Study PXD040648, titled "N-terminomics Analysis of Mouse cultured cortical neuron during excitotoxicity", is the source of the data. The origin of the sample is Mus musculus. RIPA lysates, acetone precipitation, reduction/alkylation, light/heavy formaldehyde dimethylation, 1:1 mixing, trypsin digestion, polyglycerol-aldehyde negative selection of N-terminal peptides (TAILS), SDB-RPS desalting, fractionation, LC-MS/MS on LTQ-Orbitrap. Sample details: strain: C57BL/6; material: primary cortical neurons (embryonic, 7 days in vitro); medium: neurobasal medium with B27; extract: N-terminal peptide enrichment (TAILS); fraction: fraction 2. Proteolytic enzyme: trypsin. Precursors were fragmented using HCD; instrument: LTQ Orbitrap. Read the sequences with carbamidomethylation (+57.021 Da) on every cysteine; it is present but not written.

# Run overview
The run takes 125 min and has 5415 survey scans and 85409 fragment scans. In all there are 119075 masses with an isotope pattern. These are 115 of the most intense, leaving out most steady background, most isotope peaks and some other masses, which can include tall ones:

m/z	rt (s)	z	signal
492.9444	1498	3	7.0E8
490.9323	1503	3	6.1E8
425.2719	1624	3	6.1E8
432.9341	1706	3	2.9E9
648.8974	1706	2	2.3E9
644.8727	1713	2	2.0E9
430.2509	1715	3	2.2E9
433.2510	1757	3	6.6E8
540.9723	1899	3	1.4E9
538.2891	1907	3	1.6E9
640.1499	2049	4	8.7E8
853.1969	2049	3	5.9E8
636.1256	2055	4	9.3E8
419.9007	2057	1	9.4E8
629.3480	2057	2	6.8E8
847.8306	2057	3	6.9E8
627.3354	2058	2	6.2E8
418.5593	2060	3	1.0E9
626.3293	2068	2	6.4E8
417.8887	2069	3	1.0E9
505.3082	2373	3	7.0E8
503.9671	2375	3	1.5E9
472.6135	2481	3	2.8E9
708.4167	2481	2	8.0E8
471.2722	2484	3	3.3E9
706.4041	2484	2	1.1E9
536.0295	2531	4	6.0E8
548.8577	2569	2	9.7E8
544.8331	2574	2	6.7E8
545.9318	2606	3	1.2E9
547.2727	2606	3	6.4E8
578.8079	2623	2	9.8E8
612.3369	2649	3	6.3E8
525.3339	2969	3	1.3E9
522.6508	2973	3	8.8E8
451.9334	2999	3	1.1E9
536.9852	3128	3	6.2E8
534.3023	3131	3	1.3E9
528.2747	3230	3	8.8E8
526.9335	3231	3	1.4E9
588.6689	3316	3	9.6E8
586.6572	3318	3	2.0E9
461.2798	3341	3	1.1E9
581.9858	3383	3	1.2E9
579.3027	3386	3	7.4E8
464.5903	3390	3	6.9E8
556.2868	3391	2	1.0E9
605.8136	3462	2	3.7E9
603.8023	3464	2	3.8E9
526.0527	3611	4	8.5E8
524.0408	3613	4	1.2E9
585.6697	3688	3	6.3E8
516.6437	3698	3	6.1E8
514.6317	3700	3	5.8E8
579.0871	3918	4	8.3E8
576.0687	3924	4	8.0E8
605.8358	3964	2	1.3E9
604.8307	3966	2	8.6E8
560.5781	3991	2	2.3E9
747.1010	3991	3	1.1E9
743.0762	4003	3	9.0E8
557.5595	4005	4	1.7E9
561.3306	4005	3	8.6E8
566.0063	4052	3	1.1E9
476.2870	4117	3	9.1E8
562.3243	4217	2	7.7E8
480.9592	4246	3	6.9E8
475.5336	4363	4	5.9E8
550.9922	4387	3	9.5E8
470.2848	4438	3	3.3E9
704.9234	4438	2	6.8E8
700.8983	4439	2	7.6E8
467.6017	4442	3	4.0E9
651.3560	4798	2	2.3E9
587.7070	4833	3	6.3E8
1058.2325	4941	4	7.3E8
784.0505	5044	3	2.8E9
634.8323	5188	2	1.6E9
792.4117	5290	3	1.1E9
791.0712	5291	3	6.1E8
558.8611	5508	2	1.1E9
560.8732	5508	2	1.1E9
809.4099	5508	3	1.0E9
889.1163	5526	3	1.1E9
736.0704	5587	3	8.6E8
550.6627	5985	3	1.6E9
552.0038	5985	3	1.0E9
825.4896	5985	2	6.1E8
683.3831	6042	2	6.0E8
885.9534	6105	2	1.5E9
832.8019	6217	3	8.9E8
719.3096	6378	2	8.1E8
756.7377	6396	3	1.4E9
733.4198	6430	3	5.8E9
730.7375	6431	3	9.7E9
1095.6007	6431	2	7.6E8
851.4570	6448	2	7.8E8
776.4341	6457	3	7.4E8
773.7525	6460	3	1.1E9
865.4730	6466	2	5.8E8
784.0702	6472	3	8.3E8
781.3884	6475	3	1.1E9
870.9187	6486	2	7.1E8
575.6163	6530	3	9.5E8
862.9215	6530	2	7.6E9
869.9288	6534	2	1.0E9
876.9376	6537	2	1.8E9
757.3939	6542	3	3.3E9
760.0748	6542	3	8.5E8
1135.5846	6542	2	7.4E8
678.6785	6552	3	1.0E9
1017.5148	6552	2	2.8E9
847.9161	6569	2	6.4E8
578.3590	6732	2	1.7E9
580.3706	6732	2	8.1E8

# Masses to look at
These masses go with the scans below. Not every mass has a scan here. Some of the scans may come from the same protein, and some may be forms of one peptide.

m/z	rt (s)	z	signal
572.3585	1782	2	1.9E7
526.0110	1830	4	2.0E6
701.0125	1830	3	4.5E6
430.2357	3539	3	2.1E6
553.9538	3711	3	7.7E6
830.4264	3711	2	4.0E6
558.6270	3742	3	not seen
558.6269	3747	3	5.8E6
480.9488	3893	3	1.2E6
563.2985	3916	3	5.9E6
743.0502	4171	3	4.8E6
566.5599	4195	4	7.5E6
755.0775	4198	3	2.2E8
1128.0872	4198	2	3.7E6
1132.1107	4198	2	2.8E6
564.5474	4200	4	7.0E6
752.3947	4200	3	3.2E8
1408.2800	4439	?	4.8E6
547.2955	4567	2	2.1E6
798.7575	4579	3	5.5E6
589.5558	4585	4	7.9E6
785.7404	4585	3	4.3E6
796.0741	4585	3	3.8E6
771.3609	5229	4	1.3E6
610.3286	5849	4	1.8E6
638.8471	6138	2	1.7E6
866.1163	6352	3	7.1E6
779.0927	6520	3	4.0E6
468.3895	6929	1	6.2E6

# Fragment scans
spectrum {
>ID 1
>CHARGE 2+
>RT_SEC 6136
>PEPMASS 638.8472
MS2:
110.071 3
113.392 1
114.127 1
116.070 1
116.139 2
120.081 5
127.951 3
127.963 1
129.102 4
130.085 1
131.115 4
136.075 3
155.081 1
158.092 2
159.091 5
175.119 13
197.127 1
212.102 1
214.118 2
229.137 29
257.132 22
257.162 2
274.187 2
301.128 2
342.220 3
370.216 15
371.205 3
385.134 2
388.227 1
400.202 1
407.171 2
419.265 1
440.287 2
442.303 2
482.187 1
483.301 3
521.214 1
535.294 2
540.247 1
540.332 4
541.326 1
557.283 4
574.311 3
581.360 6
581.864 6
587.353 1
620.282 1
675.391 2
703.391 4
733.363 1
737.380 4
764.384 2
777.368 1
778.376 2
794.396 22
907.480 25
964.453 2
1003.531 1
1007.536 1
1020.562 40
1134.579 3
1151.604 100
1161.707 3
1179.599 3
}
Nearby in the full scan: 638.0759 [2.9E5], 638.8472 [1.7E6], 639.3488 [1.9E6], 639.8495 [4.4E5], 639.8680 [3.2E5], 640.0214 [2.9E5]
Proposed sequence: [Dimethyl]-PMILGYWNVR, fairly high
Protein: Glutathione S-transferase Mu 1 (Gstm1, P10649)
Peaks accounted for: 136.075 [immonium Y], 158.092 [y1-NH3], 159.091 [immonium W], 175.119 [y1], 214.118 [internal NV], 229.137 [a2], 257.132 [b2], 257.162 [y2-NH3], 274.187 [y2], 301.128 [internal WN], 342.220 [a3], 370.216 [b3], 371.205 [y3-NH3], 388.227 [y3], 400.202 [internal WNV], 407.171 [internal GYW], 483.301 [b4], 521.214 [internal GYWN], 557.283 [y4-NH3], 574.311 [y4], 675.391 [a6], 703.391 [b6], 737.380 [y5], 777.368 [y6-NH3], 794.396 [y6], 907.480 [y7], 1003.531 [y8-NH3], 1020.562 [y8], 1134.579 [y9-NH3], 1151.604 [y9]

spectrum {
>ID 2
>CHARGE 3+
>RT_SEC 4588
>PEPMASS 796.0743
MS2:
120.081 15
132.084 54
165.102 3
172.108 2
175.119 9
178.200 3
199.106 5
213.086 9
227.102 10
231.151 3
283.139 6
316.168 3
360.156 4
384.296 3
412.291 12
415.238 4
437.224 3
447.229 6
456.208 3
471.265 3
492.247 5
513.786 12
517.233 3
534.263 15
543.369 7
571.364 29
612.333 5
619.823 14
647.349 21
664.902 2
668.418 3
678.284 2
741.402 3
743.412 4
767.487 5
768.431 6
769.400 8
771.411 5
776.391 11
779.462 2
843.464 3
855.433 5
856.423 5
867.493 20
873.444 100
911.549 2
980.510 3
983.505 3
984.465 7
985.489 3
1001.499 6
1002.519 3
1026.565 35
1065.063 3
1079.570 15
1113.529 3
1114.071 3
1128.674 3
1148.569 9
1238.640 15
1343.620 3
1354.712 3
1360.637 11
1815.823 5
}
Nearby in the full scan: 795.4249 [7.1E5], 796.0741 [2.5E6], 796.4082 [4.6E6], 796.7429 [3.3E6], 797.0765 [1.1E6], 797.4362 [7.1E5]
Proposed sequence: [Dimethyl]-MVGVK[Dimethyl]PVGSDPDFQPELSGAGSR, fairly high
Protein: Thioredoxin-like protein 1 (Txnl1, Q8CDN6)
Peaks accounted for: 120.081 [immonium F], 132.084 [a1], 175.119 [y1], 199.106 [internal PE-CO], 213.086 [internal DP], 227.102 [internal PE], 231.151 [a2], 316.168 [b3], 360.156 [internal PDF], 412.291 [internal VGVK[Dimethyl]], 415.238 [b4], 437.224 [y9(2+)], 447.229 [y5], 456.208 [internal PVGSD], 492.247 [y10-H2O(2+)], 513.786 [b10(2+)], 517.233 [y6-NH3], 534.263 [y6], 543.369 [a5], 571.364 [b5], 619.823 [b12(2+)], 647.349 [y7], 668.418 [b6], 767.487 [b7], 776.391 [y8], 855.433 [y9-H2O], 856.423 [y9-NH3], 873.444 [y9], 911.549 [b9], 984.465 [y10-NH3], 1001.499 [y10], 1026.565 [b10], 1114.071 [y22(2+)], 1148.569 [y11], 1238.640 [b12], 1343.620 [y13-NH3], 1360.637 [y13]

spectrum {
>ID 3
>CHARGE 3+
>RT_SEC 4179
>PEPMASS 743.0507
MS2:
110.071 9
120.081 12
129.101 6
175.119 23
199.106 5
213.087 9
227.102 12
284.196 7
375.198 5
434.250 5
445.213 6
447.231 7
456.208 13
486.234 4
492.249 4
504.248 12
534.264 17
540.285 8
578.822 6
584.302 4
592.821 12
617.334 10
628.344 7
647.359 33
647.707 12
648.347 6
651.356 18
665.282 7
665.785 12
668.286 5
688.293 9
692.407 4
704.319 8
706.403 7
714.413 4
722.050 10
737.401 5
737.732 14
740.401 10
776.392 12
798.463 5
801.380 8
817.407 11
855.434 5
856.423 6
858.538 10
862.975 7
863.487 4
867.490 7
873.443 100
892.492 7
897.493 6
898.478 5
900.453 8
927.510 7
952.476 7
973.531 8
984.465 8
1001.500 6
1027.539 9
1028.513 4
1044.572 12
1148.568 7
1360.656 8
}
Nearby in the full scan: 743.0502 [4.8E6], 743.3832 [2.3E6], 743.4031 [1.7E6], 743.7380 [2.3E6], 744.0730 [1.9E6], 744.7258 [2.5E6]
Proposed sequence: VGVK[Dimethyl]PVGSDPDFQPELSGAGSR, very low
Protein: Thioredoxin-like protein 1 (Txnl1, Q8CDN6), if the peptide is right
Peaks accounted for: 120.081 [immonium F], 129.101 [a2], 175.119 [y1], 199.106 [internal PE-CO], 213.087 [internal DP], 227.102 [internal PE], 434.250 [b9(2+)], 447.231 [y5], 456.208 [internal PVGSD], 492.249 [y10-H2O(2+)], 534.264 [y6], 540.285 [b11(2+)], 776.392 [y8], 855.434 [y9-H2O], 856.423 [y9-NH3], 867.490 [b9], 873.443 [y9], 984.465 [y10-NH3], 1001.500 [y10], 1148.568 [y11], 1360.656 [y13]

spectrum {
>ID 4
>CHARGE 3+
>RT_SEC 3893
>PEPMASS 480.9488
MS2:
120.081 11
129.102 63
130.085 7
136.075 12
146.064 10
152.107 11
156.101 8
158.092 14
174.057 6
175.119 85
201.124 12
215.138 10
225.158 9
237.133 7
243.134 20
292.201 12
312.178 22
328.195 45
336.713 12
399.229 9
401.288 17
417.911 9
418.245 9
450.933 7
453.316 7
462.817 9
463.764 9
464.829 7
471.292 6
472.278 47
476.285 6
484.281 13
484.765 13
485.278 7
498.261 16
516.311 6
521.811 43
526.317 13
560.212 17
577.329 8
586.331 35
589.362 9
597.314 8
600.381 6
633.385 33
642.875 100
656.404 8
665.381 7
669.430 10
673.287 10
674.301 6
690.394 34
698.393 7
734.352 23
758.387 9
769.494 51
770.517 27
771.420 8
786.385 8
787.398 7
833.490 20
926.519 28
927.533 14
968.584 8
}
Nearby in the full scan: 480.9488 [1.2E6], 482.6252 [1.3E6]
Proposed sequence: [Dimethyl]-QLEVPRPYIAAR, fairly high
Protein: Receptor-type tyrosine-protein phosphatase S (Ptprs, B0V2N1)
Peaks accounted for: 129.102 [a1], 136.075 [immonium Y], 158.092 [y1-NH3], 175.119 [y1], 215.138 [internal LE-CO], 243.134 [internal LE], 463.764 [y8-NH3(2+)], 472.278 [y8(2+)], 521.811 [y9(2+)], 577.329 [b5-H2O], 586.331 [y10(2+)], 642.875 [y11(2+)], 690.394 [y6], 926.519 [y8-NH3]

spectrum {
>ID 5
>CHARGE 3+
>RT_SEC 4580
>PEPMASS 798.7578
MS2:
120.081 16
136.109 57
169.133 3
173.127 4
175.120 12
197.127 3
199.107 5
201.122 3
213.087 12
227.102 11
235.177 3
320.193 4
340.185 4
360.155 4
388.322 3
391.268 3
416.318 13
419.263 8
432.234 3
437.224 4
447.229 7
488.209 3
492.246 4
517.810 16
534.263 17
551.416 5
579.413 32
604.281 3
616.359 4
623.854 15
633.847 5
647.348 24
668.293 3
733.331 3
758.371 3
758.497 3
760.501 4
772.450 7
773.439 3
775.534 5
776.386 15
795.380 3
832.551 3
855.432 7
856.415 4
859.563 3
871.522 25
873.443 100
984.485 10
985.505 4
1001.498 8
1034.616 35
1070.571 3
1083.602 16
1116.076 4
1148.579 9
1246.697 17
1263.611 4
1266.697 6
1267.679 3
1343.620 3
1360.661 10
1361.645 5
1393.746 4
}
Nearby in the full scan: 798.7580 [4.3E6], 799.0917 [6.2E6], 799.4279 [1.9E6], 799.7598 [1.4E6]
Relative to scan 2, the neutral mass is about 8.05 Da heavier. Recurring here: that scan's y6, y7, y8, y9, y9(2+), y10, y11 and y13. Moved by the same mass, divided by the ion's charge: that scan's b5 to 579.413, b7 to 775.534, b10 to 1034.616, b10(2+) to 517.810, b12 to 1246.697.
Proposed sequence: [Dimethyl:2H(4)]-MVGVK[Dimethyl:2H(4)]PVGSDPDFQPELSGAGSR, fairly high
Protein: Thioredoxin-like protein 1 (Txnl1, Q8CDN6)
Peaks accounted for: 120.081 [immonium F], 136.109 [a1], 169.133 [internal PV-CO], 173.127 [internal LS-CO], 175.120 [y1], 197.127 [internal PV], 199.107 [internal PE-CO], 201.122 [internal LS], 213.087 [internal DP], 227.102 [internal PE], 235.177 [a2], 320.193 [b3], 340.185 [internal PEL], 360.155 [internal PDF], 391.268 [a4], 416.318 [internal VGVK[Dimethyl:2H(4)]], 419.263 [b4], 437.224 [y9(2+)], 447.229 [y5], 492.246 [y10-H2O(2+)], 517.810 [b10(2+)], 534.263 [y6], 551.416 [a5], 579.413 [b5], 623.854 [b12(2+)], 647.348 [y7], 758.371 [y8-H2O], 758.497 [b7-NH3], 775.534 [b7], 776.386 [y8], 832.551 [b8], 855.432 [y9-H2O], 856.415 [y9-NH3], 873.443 [y9], 984.485 [y10-NH3], 1001.498 [y10], 1034.616 [b10], 1116.076 [y22(2+)], 1148.579 [y11], 1246.697 [b12], 1263.611 [y12], 1343.620 [y13-NH3], 1360.661 [y13], 1393.746 [b13]

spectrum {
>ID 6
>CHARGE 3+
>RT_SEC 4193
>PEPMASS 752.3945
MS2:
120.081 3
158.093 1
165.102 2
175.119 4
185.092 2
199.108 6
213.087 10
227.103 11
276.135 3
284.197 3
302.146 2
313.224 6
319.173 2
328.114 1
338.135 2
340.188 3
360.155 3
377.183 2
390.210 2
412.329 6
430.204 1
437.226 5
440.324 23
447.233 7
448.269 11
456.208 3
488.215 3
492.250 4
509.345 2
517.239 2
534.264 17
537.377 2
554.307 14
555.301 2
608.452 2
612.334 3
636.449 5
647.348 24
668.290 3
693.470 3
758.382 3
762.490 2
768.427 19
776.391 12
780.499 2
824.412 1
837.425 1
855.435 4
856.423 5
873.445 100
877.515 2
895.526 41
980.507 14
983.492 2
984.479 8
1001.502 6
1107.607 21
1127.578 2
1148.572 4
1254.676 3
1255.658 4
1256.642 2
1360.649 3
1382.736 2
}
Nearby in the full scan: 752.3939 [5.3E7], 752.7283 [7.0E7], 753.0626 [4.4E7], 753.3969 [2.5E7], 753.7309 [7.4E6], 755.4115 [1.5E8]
Against scan 2, the neutral mass is about 131.04 Da lighter. Shared peaks include that scan's y6, y7, y8, y9, y9(2+), y10, y11 and y13. Moved by the same mass: scan 2's b4 to 284.197 (b3 here), b5 to 440.324 (b4 here), b6 to 537.377 (b5 here), b7 to 636.449 (b6 here), b9 to 780.499 (b8 here).
Proposed sequence: [Dimethyl]-VGVK[Dimethyl]PVGSDPDFQPELSGAGSR, fairly high
Protein: Thioredoxin-like protein 1 (Txnl1, Q8CDN6)
Peaks accounted for: 120.081 [immonium F], 158.093 [y1-NH3], 175.119 [y1], 185.092 [internal DP-CO], 199.108 [internal PE-CO], 213.087 [internal DP], 227.103 [internal PE], 276.135 [internal FQ], 284.197 [b3], 302.146 [y3-NH3], 313.224 [internal GVK[Dimethyl]], 319.173 [y3], 328.114 [internal DPD], 340.188 [internal PEL], 360.155 [internal PDF], 390.210 [y4], 412.329 [a4], 430.204 [y5-NH3], 437.226 [y9(2+)], 440.324 [b4], 447.233 [y5], 448.269 [b9(2+)], 456.208 [internal PVGSD], 488.215 [internal PDFQ], 492.250 [y10-H2O(2+)], 517.239 [y6-NH3], 534.264 [y6], 537.377 [b5], 554.307 [b11(2+)], 608.452 [a6], 636.449 [b6], 647.348 [y7], 693.470 [b7], 758.382 [y8-H2O], 762.490 [b8-H2O], 776.391 [y8], 780.499 [b8], 855.435 [y9-H2O], 856.423 [y9-NH3], 873.445 [y9], 877.515 [b9-H2O], 895.526 [b9], 983.492 [y10-H2O], 984.479 [y10-NH3], 1001.502 [y10], 1107.607 [b11], 1148.572 [y11], 1254.676 [b12], 1360.649 [y13], 1382.736 [b13]

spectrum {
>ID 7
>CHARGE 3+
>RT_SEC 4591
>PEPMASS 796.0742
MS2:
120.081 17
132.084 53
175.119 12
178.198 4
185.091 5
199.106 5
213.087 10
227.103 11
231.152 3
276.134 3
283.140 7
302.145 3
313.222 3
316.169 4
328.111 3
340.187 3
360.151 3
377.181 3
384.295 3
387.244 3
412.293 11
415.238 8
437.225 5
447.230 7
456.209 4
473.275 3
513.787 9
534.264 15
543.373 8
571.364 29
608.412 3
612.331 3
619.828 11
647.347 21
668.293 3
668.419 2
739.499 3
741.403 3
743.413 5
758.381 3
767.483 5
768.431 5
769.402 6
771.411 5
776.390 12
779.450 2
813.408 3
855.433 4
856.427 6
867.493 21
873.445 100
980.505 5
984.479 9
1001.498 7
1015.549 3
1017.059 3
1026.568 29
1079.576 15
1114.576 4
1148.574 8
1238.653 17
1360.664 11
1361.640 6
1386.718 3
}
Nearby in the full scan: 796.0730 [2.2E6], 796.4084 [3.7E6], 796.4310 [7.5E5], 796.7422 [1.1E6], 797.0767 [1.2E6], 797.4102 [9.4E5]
The same precursor as scan 2 and at about the same time. The peaks in common include scan 2's y6, y7, y8, y9, y9(2+), y10, y11 and y13.
Proposed sequence: [Dimethyl]-MVGVK[Dimethyl]PVGSDPDFQPELSGAGSR, fairly high
Protein: Thioredoxin-like protein 1 (Txnl1, Q8CDN6)
Peaks accounted for: 120.081 [immonium F], 132.084 [a1], 175.119 [y1], 185.091 [internal DP-CO], 199.106 [internal PE-CO], 213.087 [internal DP], 227.103 [internal PE], 231.152 [a2], 276.134 [internal FQ], 302.145 [y3-NH3], 313.222 [internal GVK[Dimethyl]], 316.169 [b3], 340.187 [internal PEL], 387.244 [a4], 412.293 [internal VGVK[Dimethyl]], 415.238 [b4], 437.225 [y9(2+)], 447.230 [y5], 456.209 [internal PVGSD], 513.787 [b10(2+)], 534.264 [y6], 543.373 [a5], 571.364 [b5], 619.828 [b12(2+)], 647.347 [y7], 668.419 [b6], 758.381 [y8-H2O], 767.483 [b7], 776.390 [y8], 855.433 [y9-H2O], 873.445 [y9], 984.479 [y10-NH3], 1001.498 [y10], 1026.568 [b10], 1148.574 [y11], 1238.653 [b12], 1360.664 [y13]

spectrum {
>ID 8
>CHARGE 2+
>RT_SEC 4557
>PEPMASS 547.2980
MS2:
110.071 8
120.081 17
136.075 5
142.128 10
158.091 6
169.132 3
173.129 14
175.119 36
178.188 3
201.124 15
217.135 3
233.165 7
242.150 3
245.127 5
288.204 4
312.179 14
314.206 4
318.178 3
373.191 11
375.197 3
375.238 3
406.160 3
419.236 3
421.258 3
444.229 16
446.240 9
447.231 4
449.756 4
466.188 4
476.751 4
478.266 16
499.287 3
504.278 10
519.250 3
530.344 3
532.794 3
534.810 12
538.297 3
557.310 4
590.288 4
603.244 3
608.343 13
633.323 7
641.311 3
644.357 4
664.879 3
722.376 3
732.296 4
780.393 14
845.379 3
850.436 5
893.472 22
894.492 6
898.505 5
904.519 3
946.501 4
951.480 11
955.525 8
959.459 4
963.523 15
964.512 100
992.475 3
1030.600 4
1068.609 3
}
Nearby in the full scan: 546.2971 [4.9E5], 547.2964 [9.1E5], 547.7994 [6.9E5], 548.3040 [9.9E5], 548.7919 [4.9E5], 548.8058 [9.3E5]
Proposed sequence: [Dimethyl]-TALFEEISR, fairly high
Protein: Structural maintenance of chromosomes protein 1A (Smc1a, Q9CU62)
Peaks accounted for: 120.081 [immonium F], 158.091 [y1-NH3], 173.129 [a2], 175.119 [y1], 201.124 [b2], 245.127 [y2-NH3], 314.206 [b3], 375.238 [y3], 406.160 [internal FEE], 504.278 [y4], 538.297 [precursor-H2O(2+)], 633.323 [y5], 780.393 [y6], 893.472 [y7], 946.501 [y8-H2O], 964.512 [y8]

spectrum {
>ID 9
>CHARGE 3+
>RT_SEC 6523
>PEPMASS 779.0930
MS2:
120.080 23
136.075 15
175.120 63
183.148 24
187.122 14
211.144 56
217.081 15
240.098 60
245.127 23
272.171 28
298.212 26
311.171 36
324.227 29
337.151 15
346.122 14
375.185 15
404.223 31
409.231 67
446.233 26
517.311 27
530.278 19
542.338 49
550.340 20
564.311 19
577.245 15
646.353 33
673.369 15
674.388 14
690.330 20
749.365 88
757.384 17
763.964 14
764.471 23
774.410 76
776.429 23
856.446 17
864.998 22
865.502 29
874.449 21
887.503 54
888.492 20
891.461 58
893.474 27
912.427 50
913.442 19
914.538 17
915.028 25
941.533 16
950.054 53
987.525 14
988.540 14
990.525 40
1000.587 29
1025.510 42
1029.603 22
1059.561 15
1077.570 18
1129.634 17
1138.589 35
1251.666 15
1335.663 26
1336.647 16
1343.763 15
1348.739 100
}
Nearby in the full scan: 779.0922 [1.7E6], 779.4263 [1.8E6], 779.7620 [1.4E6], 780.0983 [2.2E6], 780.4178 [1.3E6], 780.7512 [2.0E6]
Proposed sequence: [Dimethyl]-VVAPFMSNIPLLLYPQDHPR, fairly high
Protein: Prosaposin (Psap, Q61207)
Peaks accounted for: 120.080 [immonium F], 136.075 [immonium Y], 175.120 [y1], 272.171 [y2], 298.212 [b3], 324.227 [internal IPL], 375.185 [y6(2+)], 409.231 [y3], 542.338 [b5], 577.245 [internal PFMSN], 673.369 [b6], 749.365 [y6], 856.446 [b8-H2O], 874.449 [b8], 912.427 [y7], 987.525 [b9], 1025.510 [y8], 1138.589 [y9], 1251.666 [y10], 1348.739 [y11]

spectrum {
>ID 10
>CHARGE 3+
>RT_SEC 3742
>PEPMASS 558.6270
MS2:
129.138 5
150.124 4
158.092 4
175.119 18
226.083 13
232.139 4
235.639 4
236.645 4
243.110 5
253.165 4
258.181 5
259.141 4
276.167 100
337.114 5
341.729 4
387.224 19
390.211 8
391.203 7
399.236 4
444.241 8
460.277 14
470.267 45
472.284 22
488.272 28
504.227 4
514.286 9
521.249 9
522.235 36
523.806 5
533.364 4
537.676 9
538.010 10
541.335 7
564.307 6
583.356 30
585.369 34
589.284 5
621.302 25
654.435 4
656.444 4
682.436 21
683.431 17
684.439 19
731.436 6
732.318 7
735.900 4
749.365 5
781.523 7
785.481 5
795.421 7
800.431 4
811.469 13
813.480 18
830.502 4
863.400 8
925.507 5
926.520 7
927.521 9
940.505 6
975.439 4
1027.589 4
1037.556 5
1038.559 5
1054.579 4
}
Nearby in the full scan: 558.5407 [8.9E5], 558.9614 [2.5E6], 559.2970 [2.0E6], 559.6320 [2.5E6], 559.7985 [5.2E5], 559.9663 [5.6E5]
Proposed sequence: IRAD[Methyl]IVENQVMDTR, fairly high
Protein: Glutathione S-transferase Mu 1 (Gstm1, P10649)
Peaks accounted for: 158.092 [y1-NH3], 175.119 [y1], 235.639 [b4(2+)], 243.110 [internal NQ], 253.165 [b2-NH3], 259.141 [y2-NH3], 276.167 [y2], 470.267 [b4], 504.227 [y4-H2O], 522.235 [y4], 583.356 [b5], 621.302 [y5], 654.435 [a6], 682.436 [b6], 749.365 [y6], 811.469 [b7], 863.400 [y7], 925.507 [b8]

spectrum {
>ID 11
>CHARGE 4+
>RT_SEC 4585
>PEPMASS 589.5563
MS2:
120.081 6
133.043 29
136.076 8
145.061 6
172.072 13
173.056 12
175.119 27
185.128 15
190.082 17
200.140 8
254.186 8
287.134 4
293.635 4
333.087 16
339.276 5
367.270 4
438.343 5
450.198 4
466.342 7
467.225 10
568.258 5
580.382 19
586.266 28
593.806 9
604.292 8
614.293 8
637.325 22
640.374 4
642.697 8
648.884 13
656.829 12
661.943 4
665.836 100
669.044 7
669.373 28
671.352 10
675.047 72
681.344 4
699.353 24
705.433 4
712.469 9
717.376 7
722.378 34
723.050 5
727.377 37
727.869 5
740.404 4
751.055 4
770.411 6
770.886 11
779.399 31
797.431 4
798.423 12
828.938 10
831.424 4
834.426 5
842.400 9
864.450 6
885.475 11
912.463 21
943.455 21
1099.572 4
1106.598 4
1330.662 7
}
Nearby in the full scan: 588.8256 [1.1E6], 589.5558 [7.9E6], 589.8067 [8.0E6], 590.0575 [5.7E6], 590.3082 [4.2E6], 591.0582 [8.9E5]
Proposed sequence: DGCPK[Dimethyl]IVNLGSSK[Dimethyl]TDLFYER, fairly high
Protein: PHD finger-like domain-containing protein 5A (Phf5a, P83870)
Peaks accounted for: 120.081 [immonium F], 133.043 [immonium C(cam)], 136.076 [immonium Y], 145.061 [a2], 173.056 [b2], 175.119 [y1], 254.186 [internal PK[Dimethyl]], 287.134 [y2-NH3], 293.635 [b5(2+)], 333.087 [b3], 367.270 [internal PK[Dimethyl]I], 450.198 [y3-NH3], 466.342 [internal PK[Dimethyl]IV], 467.225 [y3], 568.258 [b5-H2O], 580.382 [internal PK[Dimethyl]IVN], 586.266 [b5], 593.806 [y9(2+)], 614.293 [y4], 637.325 [y10(2+)], 642.697 [y16(3+)], 656.829 [y11-H2O(2+)], 665.836 [y11(2+)], 671.352 [a6], 675.047 [y17(3+)], 681.344 [b6-H2O], 699.353 [b6], 722.378 [y12(2+)], 727.377 [y5], 770.886 [y13-NH3(2+)], 779.399 [y13(2+)], 798.423 [b7], 828.938 [y14(2+)], 842.400 [y6], 885.475 [y15(2+)], 912.463 [b8], 943.455 [y7], 1099.572 [y8], 1330.662 [y11]

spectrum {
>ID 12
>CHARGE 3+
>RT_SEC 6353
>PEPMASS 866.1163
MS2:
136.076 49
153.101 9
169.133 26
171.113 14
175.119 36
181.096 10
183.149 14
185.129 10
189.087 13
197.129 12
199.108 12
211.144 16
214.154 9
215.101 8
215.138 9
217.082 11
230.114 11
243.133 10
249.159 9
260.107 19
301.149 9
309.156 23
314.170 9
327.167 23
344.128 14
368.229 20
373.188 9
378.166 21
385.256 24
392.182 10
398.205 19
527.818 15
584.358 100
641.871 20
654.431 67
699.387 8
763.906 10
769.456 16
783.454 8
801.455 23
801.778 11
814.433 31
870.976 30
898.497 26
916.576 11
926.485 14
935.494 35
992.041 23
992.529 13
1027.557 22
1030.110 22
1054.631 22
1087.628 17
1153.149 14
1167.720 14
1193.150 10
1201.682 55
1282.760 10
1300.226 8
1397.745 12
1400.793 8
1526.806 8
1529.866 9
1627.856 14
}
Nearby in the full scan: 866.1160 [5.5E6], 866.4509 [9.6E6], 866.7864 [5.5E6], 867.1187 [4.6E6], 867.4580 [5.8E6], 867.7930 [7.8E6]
Proposed sequence: SEPTQALELTEDDIK[Dimethyl]EDGIVPLR, fairly high
Protein: Thioredoxin-like protein 1 (Txnl1, Q8CDN6)
Peaks accounted for: 169.133 [internal VP-CO], 171.113 [internal GI], 175.119 [y1], 181.096 [internal PT-H2O], 183.149 [internal PL-CO], 185.129 [internal AL], 189.087 [a2], 197.129 [internal VP], 199.108 [internal PT], 211.144 [internal PL], 215.138 [internal LT], 217.082 [b2], 230.114 [internal TQ], 243.133 [internal LE], 301.149 [internal TQA], 309.156 [internal PTQ-H2O], 314.170 [internal ALE], 327.167 [internal PTQ], 368.229 [y3-NH3], 385.256 [y3], 398.205 [internal PTQA], 527.818 [y9(2+)], 584.358 [y10(2+)], 641.871 [y11(2+)], 654.431 [y6], 699.387 [y12(2+)], 763.906 [y13(2+)], 769.456 [y7], 814.433 [y14(2+)], 870.976 [y15(2+)], 898.497 [y8], 926.485 [y16-H2O(2+)], 935.494 [y16(2+)], 992.041 [y17(2+)], 1027.557 [y18(2+)], 1054.631 [y9], 1167.720 [y10], 1526.806 [y13], 1627.856 [y14]

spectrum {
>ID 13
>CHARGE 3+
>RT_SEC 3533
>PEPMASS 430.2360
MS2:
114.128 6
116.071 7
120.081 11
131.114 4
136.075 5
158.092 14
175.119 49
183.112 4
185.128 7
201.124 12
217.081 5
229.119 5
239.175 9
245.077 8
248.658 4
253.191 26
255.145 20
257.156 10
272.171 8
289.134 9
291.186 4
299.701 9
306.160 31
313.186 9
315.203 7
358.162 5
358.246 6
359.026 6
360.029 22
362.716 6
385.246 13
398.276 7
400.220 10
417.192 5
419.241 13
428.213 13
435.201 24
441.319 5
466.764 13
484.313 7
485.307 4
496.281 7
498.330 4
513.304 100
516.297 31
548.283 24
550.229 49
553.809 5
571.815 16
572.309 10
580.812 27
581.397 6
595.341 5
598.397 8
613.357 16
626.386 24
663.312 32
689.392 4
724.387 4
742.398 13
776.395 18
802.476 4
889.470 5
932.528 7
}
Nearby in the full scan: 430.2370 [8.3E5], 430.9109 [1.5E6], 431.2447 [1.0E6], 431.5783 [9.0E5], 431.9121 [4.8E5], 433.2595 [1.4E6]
Proposed sequence: LK[Dimethyl]QDILDEMR, fairly high
Protein: Protein enabled homolog (Enah, Q03173)
Peaks accounted for: 158.092 [y1-NH3], 175.119 [y1], 201.124 [internal DI-CO], 217.081 [internal DE-CO], 229.119 [internal DI], 245.077 [internal DE], 253.191 [b2-NH3], 257.156 [b4(2+)], 289.134 [y2-NH3], 306.160 [y2], 358.162 [internal LDE], 398.276 [b3], 400.220 [internal K[Dimethyl]QD], 417.192 [y3-H2O], 419.241 [b7-NH3(2+)], 435.201 [y3], 485.307 [a4], 496.281 [b4-NH3], 513.304 [b4], 550.229 [y4], 626.386 [b5], 663.312 [y5], 776.395 [y6]

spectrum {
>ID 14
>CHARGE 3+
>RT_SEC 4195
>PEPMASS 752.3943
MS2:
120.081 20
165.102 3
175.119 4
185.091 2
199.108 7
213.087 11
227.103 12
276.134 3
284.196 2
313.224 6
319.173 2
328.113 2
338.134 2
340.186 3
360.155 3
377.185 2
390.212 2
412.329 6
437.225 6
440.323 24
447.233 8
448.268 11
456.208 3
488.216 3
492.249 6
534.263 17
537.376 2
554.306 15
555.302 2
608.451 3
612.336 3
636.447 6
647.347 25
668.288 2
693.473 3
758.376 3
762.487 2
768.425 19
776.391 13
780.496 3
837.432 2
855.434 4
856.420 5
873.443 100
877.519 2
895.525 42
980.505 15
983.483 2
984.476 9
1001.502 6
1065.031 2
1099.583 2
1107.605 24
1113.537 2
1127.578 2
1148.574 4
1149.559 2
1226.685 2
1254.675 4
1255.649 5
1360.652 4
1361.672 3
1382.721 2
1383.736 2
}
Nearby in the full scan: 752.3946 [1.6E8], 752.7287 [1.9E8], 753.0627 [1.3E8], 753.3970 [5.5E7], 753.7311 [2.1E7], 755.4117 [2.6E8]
Same precursor as scan 6 and at about the same time. Shared peaks include that scan's y6, y7, y8, y9, y9(2+), y10, y11 and y13.
Proposed sequence: [Dimethyl]-VGVK[Dimethyl]PVGSDPDFQPELSGAGSR, fairly high
Protein: Thioredoxin-like protein 1 (Txnl1, Q8CDN6)
Peaks accounted for: 120.081 [immonium F], 175.119 [y1], 185.091 [internal DP-CO], 199.108 [internal PE-CO], 213.087 [internal DP], 227.103 [internal PE], 276.134 [internal FQ], 284.196 [b3], 313.224 [internal GVK[Dimethyl]], 319.173 [y3], 328.113 [internal DPD], 340.186 [internal PEL], 360.155 [internal PDF], 390.212 [y4], 412.329 [a4], 437.225 [y9(2+)], 440.323 [b4], 447.233 [y5], 448.268 [b9(2+)], 456.208 [internal PVGSD], 488.216 [internal PDFQ], 492.249 [y10-H2O(2+)], 534.263 [y6], 537.376 [b5], 554.306 [b11(2+)], 608.451 [a6], 636.447 [b6], 647.347 [y7], 693.473 [b7], 758.376 [y8-H2O], 762.487 [b8-H2O], 776.391 [y8], 780.496 [b8], 855.434 [y9-H2O], 856.420 [y9-NH3], 873.443 [y9], 877.519 [b9-H2O], 895.525 [b9], 983.483 [y10-H2O], 984.476 [y10-NH3], 1001.502 [y10], 1107.605 [b11], 1148.574 [y11], 1226.685 [a12], 1254.675 [b12], 1360.652 [y13], 1382.721 [b13], 1383.736 [b13+i]

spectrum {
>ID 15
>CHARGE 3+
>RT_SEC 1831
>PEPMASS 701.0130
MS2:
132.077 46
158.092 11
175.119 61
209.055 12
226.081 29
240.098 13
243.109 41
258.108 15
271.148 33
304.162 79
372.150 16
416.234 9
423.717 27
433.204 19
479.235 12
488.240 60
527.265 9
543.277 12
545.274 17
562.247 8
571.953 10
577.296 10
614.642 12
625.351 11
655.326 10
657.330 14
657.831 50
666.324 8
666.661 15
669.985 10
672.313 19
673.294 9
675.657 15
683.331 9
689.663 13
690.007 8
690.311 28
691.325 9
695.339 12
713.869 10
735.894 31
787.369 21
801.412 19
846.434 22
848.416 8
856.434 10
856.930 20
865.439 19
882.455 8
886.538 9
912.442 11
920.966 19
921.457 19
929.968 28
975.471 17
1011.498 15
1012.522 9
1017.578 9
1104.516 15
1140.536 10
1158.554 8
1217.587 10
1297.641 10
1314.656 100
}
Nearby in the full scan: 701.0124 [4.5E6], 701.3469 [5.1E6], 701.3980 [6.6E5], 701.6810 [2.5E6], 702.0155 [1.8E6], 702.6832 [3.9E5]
Proposed sequence: NQEQMK[Dimethyl]PLEEK[Dimethyl]QEEER, fairly high
Protein: 26S proteasome regulatory subunit 4 (Psmc1, P62192)
Peaks accounted for: 158.092 [y1-NH3], 175.119 [y1], 226.081 [b2-NH3], 240.098 [internal QE-H2O], 243.109 [b2], 258.108 [internal QE], 304.162 [y2], 372.150 [b3], 416.234 [internal QMK[Dimethyl]], 423.717 [y6(2+)], 433.204 [y3], 479.235 [y7-H2O(2+)], 488.240 [y7(2+)], 543.277 [internal EEK[Dimethyl]Q], 545.274 [internal EQMK[Dimethyl]], 562.247 [y4], 577.296 [y13(3+)], 625.351 [internal PLEEK[Dimethyl]], 657.831 [y10(2+)], 690.311 [y5], 695.339 [precursor-NH3(3+)], 735.894 [y11(2+)], 787.369 [b6], 801.412 [y12(2+)], 846.434 [y6], 856.434 [y13-H2O(2+)], 856.930 [y13-NH3(2+)], 865.439 [y13(2+)], 920.966 [y14-H2O(2+)], 921.457 [y14-NH3(2+)], 929.968 [y14(2+)], 975.471 [y7], 1104.516 [y8], 1217.587 [y9], 1297.641 [y10-NH3], 1314.656 [y10]

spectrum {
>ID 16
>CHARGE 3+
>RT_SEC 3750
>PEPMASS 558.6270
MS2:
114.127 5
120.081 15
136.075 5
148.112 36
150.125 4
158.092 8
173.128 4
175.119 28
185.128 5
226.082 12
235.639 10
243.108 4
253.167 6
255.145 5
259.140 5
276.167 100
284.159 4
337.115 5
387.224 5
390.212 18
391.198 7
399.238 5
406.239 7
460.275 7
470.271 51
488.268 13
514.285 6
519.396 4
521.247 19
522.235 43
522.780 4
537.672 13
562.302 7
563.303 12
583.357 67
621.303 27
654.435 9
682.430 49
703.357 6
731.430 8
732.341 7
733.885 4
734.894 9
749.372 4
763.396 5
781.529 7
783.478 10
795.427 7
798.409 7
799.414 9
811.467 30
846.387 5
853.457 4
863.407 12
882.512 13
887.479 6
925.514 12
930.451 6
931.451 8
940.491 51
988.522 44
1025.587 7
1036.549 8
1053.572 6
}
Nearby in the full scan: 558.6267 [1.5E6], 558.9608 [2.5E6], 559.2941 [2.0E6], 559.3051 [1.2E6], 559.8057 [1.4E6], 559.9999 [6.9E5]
The same precursor as scan 10 and at about the same time. Recurring here: that scan's b7, b8, y1, y2, y4, y5, y6 and y7.
Proposed sequence: IRAD[Methyl]IVENQVMDTR, fairly high
Protein: Glutathione S-transferase Mu 1 (Gstm1, P10649)
Peaks accounted for: 158.092 [y1-NH3], 175.119 [y1], 235.639 [b4(2+)], 243.108 [internal NQ], 253.167 [b2-NH3], 259.140 [y2-NH3], 276.167 [y2], 391.198 [y3], 406.239 [b7(2+)], 470.271 [b4], 522.235 [y4], 583.357 [b5], 621.303 [y5], 654.435 [a6], 682.430 [b6], 732.341 [y6-NH3], 749.372 [y6], 783.478 [a7], 811.467 [b7], 846.387 [y7-NH3], 863.407 [y7], 925.514 [b8], 1036.549 [b9-NH3], 1053.572 [b9]

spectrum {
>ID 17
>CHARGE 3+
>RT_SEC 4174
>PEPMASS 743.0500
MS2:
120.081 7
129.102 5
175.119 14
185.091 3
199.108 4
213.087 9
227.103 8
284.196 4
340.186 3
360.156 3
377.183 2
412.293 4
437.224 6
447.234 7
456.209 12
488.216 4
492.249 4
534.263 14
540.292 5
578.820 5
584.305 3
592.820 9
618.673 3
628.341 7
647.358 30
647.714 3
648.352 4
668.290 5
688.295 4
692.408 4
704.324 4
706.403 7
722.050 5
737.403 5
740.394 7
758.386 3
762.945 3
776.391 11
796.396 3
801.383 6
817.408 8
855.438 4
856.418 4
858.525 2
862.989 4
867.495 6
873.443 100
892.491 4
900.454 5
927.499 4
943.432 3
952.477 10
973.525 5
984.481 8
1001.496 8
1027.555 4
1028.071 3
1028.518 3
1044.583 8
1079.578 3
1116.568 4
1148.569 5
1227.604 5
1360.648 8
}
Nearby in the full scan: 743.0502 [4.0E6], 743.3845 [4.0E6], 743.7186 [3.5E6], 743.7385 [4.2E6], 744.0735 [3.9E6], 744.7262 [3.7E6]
Proposed sequence: no reliable match

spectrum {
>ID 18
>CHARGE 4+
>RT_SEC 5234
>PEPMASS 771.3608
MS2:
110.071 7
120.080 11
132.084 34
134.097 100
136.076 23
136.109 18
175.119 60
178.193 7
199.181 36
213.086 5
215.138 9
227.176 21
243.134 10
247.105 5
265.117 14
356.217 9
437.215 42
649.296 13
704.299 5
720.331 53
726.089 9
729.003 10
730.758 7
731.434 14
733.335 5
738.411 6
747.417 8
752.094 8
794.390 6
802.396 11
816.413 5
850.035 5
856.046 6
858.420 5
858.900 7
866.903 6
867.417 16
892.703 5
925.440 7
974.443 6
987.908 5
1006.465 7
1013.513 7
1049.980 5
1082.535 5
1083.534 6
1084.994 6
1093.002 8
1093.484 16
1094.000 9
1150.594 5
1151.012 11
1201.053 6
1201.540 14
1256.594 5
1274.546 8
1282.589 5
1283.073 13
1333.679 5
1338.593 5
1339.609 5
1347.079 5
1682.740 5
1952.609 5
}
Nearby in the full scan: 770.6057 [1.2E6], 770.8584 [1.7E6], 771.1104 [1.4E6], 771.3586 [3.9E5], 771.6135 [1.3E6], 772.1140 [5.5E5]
Proposed sequence: [Dimethyl:2H(4)]-MLLEYTDSSYDEK[Dimethyl:2H(4)]RYTMGDAPDFDR, low
Protein: Glutathione S-transferase Mu 1 (Gstm1, P10649), if the peptide is right
Peaks accounted for: 120.080 [immonium F], 136.076 [immonium Y], 136.109 [a1], 175.119 [y1], 356.217 [internal LLE], 437.215 [y3], 649.296 [y5], 720.331 [y6], 729.003 [y18(3+)], 802.396 [y13(2+)], 858.420 [y14-NH3(2+)], 866.903 [y14(2+)], 1093.002 [y18(2+)], 1201.053 [y20(2+)], 1338.593 [y22-NH3(2+)], 1347.079 [y22(2+)]

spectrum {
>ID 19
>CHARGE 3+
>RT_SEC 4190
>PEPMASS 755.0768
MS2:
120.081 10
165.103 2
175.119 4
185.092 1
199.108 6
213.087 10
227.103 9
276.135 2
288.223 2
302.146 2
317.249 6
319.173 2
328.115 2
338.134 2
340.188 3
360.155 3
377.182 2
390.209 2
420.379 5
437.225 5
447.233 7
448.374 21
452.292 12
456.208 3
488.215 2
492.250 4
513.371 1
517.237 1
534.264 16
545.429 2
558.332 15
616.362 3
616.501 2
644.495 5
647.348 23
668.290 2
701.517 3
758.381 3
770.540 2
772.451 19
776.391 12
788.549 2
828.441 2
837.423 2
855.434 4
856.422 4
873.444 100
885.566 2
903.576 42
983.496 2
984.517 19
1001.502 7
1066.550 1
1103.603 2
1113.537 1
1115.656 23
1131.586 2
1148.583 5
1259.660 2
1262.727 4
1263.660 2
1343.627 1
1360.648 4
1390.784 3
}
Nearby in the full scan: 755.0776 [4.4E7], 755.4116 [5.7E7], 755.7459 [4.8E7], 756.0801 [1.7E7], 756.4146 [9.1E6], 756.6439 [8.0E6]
Against scan 5, the neutral mass is about 131.04 Da lighter. Recurring here: scan 5's y5, y6, y7, y8, y9, y9(2+), y10 and y13. Moved by the same mass: that scan's b4 to 288.223 (b3 here), b5 to 448.374 (b4 here), b7 to 644.495 (b6 here), b8 to 701.517 (b7 here), b10 to 903.576 (b9 here).
Proposed sequence: [Dimethyl:2H(4)]-VGVK[Dimethyl:2H(4)]PVGSDPDFQPELSGAGSR, fairly high
Protein: Thioredoxin-like protein 1 (Txnl1, Q8CDN6)
Peaks accounted for: 120.081 [immonium F], 175.119 [y1], 185.092 [internal DP-CO], 199.108 [internal PE-CO], 213.087 [internal DP], 227.103 [internal PE], 276.135 [internal FQ], 288.223 [b3], 302.146 [y3-NH3], 317.249 [internal GVK[Dimethyl:2H(4)]], 319.173 [y3], 328.115 [internal DPD], 340.188 [internal PEL], 360.155 [internal PDF], 390.209 [y4], 420.379 [a4], 437.225 [y9(2+)], 447.233 [y5], 448.374 [b4], 452.292 [b9(2+)], 456.208 [internal PVGSD], 488.215 [internal PDFQ], 492.250 [y10-H2O(2+)], 517.237 [y6-NH3], 534.264 [y6], 545.429 [b5], 558.332 [b11(2+)], 616.501 [a6], 644.495 [b6], 647.348 [y7], 701.517 [b7], 758.381 [y8-H2O], 770.540 [b8-H2O], 776.391 [y8], 788.549 [b8], 855.434 [y9-H2O], 856.422 [y9-NH3], 873.444 [y9], 885.566 [b9-H2O], 903.576 [b9], 983.496 [y10-H2O], 1001.502 [y10], 1066.550 [y21(2+)], 1115.656 [b11], 1262.727 [b12], 1343.627 [y13-NH3], 1360.648 [y13], 1390.784 [b13]

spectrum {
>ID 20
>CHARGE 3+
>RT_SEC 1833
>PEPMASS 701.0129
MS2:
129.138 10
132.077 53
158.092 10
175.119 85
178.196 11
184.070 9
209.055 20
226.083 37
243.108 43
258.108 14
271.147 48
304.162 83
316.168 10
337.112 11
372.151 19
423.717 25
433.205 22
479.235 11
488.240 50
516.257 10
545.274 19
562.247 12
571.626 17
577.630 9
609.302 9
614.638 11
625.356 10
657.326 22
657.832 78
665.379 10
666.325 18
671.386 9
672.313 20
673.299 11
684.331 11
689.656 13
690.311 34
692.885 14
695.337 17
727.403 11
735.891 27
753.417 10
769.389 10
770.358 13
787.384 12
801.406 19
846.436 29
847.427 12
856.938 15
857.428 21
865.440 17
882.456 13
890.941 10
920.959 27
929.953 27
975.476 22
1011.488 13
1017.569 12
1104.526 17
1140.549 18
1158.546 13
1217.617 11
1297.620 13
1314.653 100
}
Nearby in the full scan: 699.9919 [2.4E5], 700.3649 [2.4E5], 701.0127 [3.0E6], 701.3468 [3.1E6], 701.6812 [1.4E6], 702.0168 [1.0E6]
The same precursor as scan 15 and at about the same time. Recurring here: that scan's y7(2+), y8, y10, y10(2+), y11(2+), y12(2+), y13(2+) and y14(2+).
Proposed sequence: NQEQMK[Dimethyl]PLEEK[Dimethyl]QEEER, fairly high
Protein: 26S proteasome regulatory subunit 4 (Psmc1, P62192)
Peaks accounted for: 158.092 [y1-NH3], 175.119 [y1], 226.083 [b2-NH3], 243.108 [b2], 258.108 [internal QE], 304.162 [y2], 372.151 [b3], 423.717 [y6(2+)], 433.205 [y3], 479.235 [y7-H2O(2+)], 488.240 [y7(2+)], 545.274 [internal EQMK[Dimethyl]], 562.247 [y4], 609.302 [y9(2+)], 625.356 [internal PLEEK[Dimethyl]], 657.832 [y10(2+)], 690.311 [y5], 695.337 [precursor-NH3(3+)], 735.891 [y11(2+)], 753.417 [internal PLEEK[Dimethyl]Q], 770.358 [b6-NH3], 787.384 [b6], 801.406 [y12(2+)], 846.436 [y6], 856.938 [y13-NH3(2+)], 865.440 [y13(2+)], 890.941 [b14-NH3(2+)], 920.959 [y14-H2O(2+)], 929.953 [y14(2+)], 975.476 [y7], 1104.526 [y8], 1217.617 [y9], 1297.620 [y10-NH3], 1314.653 [y10]

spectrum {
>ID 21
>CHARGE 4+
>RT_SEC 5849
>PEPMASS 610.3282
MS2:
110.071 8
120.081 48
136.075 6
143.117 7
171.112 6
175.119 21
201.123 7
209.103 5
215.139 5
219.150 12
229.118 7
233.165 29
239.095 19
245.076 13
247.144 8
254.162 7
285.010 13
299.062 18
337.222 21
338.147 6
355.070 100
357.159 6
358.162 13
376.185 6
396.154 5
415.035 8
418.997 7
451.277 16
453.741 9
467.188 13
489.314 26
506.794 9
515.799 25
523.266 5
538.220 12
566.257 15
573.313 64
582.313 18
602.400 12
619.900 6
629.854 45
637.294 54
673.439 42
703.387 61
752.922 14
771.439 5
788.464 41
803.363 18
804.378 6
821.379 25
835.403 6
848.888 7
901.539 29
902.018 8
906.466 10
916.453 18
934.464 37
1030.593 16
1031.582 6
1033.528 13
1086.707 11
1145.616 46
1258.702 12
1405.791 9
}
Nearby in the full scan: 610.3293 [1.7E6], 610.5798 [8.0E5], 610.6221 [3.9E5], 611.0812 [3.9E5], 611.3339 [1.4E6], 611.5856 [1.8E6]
Proposed sequence: VAEEHAPSIVFIDEIDAIGTK[Dimethyl]R, fairly high
Protein: 26S proteasome regulatory subunit 4 (Psmc1, P62192)
Peaks accounted for: 110.071 [immonium H], 120.081 [immonium F], 143.117 [a2], 171.112 [b2], 175.119 [y1], 201.123 [internal SI], 209.103 [internal HA], 219.150 [internal VF-CO], 229.118 [internal ID], 245.076 [internal DE], 247.144 [internal VF], 337.222 [y6(2+)], 338.147 [internal EHA], 358.162 [internal IDE], 376.185 [internal FID], 396.154 [internal EEH], 451.277 [y8(2+)], 467.188 [internal AEEH], 489.314 [y4], 506.794 [y9-H2O(2+)], 515.799 [y9(2+)], 566.257 [b5], 573.313 [y10(2+)], 602.400 [y5], 629.854 [y11(2+)], 637.294 [b6], 673.439 [y6], 703.387 [y12(2+)], 752.922 [y13(2+)], 771.439 [y7-NH3], 788.464 [y7], 803.363 [b8-H2O], 821.379 [b8], 901.539 [y8], 906.466 [a9], 916.453 [b9-H2O], 934.464 [b9], 1030.593 [y9], 1033.528 [b10], 1145.616 [y10], 1258.702 [y11]

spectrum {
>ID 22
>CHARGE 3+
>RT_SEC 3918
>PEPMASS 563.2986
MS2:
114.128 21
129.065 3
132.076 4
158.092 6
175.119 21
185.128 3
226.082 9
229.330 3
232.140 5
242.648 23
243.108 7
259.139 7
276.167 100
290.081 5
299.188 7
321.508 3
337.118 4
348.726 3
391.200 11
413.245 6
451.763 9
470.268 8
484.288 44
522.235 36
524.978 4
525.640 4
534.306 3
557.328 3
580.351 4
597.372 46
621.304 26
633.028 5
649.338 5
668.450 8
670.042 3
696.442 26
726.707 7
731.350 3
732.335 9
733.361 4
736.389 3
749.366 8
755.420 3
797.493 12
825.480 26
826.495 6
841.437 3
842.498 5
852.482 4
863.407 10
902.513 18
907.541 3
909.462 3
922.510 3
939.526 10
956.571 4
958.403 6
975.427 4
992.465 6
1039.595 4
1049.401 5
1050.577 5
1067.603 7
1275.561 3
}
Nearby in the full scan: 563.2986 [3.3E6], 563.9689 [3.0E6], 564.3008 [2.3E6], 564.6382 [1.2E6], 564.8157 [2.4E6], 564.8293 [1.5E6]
Relative to scan 10, the neutral mass is about 14.01 Da heavier. Recurring here: that scan's y1, y2, y4, y5, y6 and y7. Moved by the same mass, divided by the ion's charge: scan 10's b4 to 484.288, b4(2+) to 242.648, b5 to 597.372, b6 to 696.442, b7 to 825.480.
Proposed sequence: IR[Dimethyl]ADIVENQVMDTR, fairly high
Protein: Glutathione S-transferase Mu 1 (Gstm1, P10649)
Peaks accounted for: 158.092 [y1-NH3], 175.119 [y1], 242.648 [b4(2+)], 243.108 [internal NQ], 259.139 [y2-NH3], 276.167 [y2], 299.188 [b5(2+)], 348.726 [b6(2+)], 391.200 [y3], 413.245 [b7(2+)], 470.268 [b8(2+)], 484.288 [b4], 522.235 [y4], 534.306 [b9(2+)], 580.351 [b5-NH3], 597.372 [b5], 621.304 [y5], 668.450 [a6], 696.442 [b6], 731.350 [y6-H2O], 732.335 [y6-NH3], 749.366 [y6], 797.493 [a7], 825.480 [b7], 863.407 [y7], 922.510 [b8-NH3], 939.526 [b8], 975.427 [y8-NH3], 992.465 [y8], 1039.595 [a9], 1050.577 [b9-NH3], 1067.603 [b9]

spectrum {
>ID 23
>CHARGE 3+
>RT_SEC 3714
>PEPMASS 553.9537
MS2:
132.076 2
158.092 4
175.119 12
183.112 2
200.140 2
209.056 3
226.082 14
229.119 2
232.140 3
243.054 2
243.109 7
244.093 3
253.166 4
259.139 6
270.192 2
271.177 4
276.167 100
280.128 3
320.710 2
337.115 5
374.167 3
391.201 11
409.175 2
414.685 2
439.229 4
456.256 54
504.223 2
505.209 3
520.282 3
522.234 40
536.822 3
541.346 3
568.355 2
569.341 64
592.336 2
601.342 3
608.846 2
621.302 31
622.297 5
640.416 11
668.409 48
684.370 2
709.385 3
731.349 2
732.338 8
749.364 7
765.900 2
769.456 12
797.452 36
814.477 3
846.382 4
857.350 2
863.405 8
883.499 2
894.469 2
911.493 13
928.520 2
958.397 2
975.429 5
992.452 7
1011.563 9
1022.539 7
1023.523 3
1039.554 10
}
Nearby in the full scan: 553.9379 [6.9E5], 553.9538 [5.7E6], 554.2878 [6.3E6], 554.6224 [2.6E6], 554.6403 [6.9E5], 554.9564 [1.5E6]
Relative to scan 10, this peptide measures about 14.02 Da lighter. Shared peaks include that scan's y1, y2, y4, y5, y6 and y7. Shifted by that mass: scan 10's b4 to 456.256, b5 to 569.341, b6 to 668.409, b7 to 797.452, b8 to 911.493.
Proposed sequence: IRADIVENQVMDTR, high
Protein: Glutathione S-transferase Mu 1 (Gstm1, P10649)
Peaks accounted for: 158.092 [y1-NH3], 175.119 [y1], 226.082 [internal EN-H2O], 229.119 [internal DI], 243.109 [internal NQ], 244.093 [internal EN], 253.166 [b2-NH3], 259.139 [y2-NH3], 270.192 [b2], 276.167 [y2], 374.167 [y3-NH3], 439.229 [b4-NH3], 456.256 [b4], 504.223 [y4-H2O], 505.209 [y4-NH3], 520.282 [b9(2+)], 522.234 [y4], 541.346 [a5], 569.341 [b5], 621.302 [y5], 640.416 [a6], 668.409 [b6], 731.349 [y6-H2O], 732.338 [y6-NH3], 749.364 [y6], 769.456 [a7], 797.452 [b7], 846.382 [y7-NH3], 863.405 [y7], 883.499 [a8], 894.469 [b8-NH3], 911.493 [b8], 975.429 [y8-NH3], 992.452 [y8], 1011.563 [a9], 1039.554 [b9]

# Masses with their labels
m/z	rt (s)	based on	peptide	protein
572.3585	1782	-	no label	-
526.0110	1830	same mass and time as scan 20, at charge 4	NQEQMK[Dimethyl]PLEEK[Dimethyl]QEEER	Psmc1
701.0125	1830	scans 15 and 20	NQEQMK[Dimethyl]PLEEK[Dimethyl]QEEER	Psmc1
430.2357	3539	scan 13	LK[Dimethyl]QDILDEMR	Enah
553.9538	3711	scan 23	IRADIVENQVMDTR	Gstm1
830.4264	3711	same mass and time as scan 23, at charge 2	IRADIVENQVMDTR	Gstm1
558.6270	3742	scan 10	IRAD[Methyl]IVENQVMDTR	Gstm1
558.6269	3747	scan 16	IRAD[Methyl]IVENQVMDTR	Gstm1
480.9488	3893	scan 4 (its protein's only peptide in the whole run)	[Dimethyl]-QLEVPRPYIAAR	Ptprs (rests on one peptide)
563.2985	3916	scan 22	IR[Dimethyl]ADIVENQVMDTR	Gstm1
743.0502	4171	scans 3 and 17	VGVK[Dimethyl]PVGSDPDFQPELSGAGSR (only a guess)	Txnl1, if the peptide is right
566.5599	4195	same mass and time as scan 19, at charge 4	[Dimethyl:2H(4)]-VGVK[Dimethyl:2H(4)]PVGSDPDFQPELSGAGSR	Txnl1
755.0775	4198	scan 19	[Dimethyl:2H(4)]-VGVK[Dimethyl:2H(4)]PVGSDPDFQPELSGAGSR	Txnl1
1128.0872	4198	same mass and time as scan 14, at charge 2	[Dimethyl]-VGVK[Dimethyl]PVGSDPDFQPELSGAGSR	Txnl1
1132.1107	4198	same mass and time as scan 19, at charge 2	[Dimethyl:2H(4)]-VGVK[Dimethyl:2H(4)]PVGSDPDFQPELSGAGSR	Txnl1
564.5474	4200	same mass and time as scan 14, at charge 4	[Dimethyl]-VGVK[Dimethyl]PVGSDPDFQPELSGAGSR	Txnl1
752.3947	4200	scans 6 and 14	[Dimethyl]-VGVK[Dimethyl]PVGSDPDFQPELSGAGSR	Txnl1
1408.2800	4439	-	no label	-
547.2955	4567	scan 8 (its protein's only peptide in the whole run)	[Dimethyl]-TALFEEISR	Smc1a (rests on one peptide)
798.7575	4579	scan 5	[Dimethyl:2H(4)]-MVGVK[Dimethyl:2H(4)]PVGSDPDFQPELSGAGSR	Txnl1
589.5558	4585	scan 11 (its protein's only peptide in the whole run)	DGCPK[Dimethyl]IVNLGSSK[Dimethyl]TDLFYER	Phf5a (rests on one peptide)
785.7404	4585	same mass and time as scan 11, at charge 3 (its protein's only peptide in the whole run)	DGCPK[Dimethyl]IVNLGSSK[Dimethyl]TDLFYER	Phf5a (rests on one peptide)
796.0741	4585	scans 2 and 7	[Dimethyl]-MVGVK[Dimethyl]PVGSDPDFQPELSGAGSR	Txnl1
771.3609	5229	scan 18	[Dimethyl:2H(4)]-MLLEYTDSSYDEK[Dimethyl:2H(4)]RYTMGDAPDFDR (only a guess)	Gstm1, if the peptide is right
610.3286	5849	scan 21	VAEEHAPSIVFIDEIDAIGTK[Dimethyl]R	Psmc1
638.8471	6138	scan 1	[Dimethyl]-PMILGYWNVR	Gstm1
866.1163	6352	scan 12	SEPTQALELTEDDIK[Dimethyl]EDGIVPLR	Txnl1
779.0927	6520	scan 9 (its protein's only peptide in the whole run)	[Dimethyl]-VVAPFMSNIPLLLYPQDHPR	Psap (rests on one peptide)
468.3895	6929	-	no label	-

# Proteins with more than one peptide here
- Scans 1, 10, 16, 22 and 23: 2 peptides of Glutathione S-transferase Mu 1 (Gstm1, P10649). These scans cover residues 2-11 and 95-108 of its 218 residues. Scan 18 may belong here too.
- Scans 2, 5, 6, 7, 12, 14 and 19: 3 peptides of Thioredoxin-like protein 1 (Txnl1, Q8CDN6). These scans cover residues 1-23 and 212-234 of its 289 residues. Scan 3 may belong here too.
- Scans 15, 20 and 21: 2 peptides of 26S proteasome regulatory subunit 4 (Psmc1, P62192). These scans cover residues 81-96 and 273-294 of its 440 residues.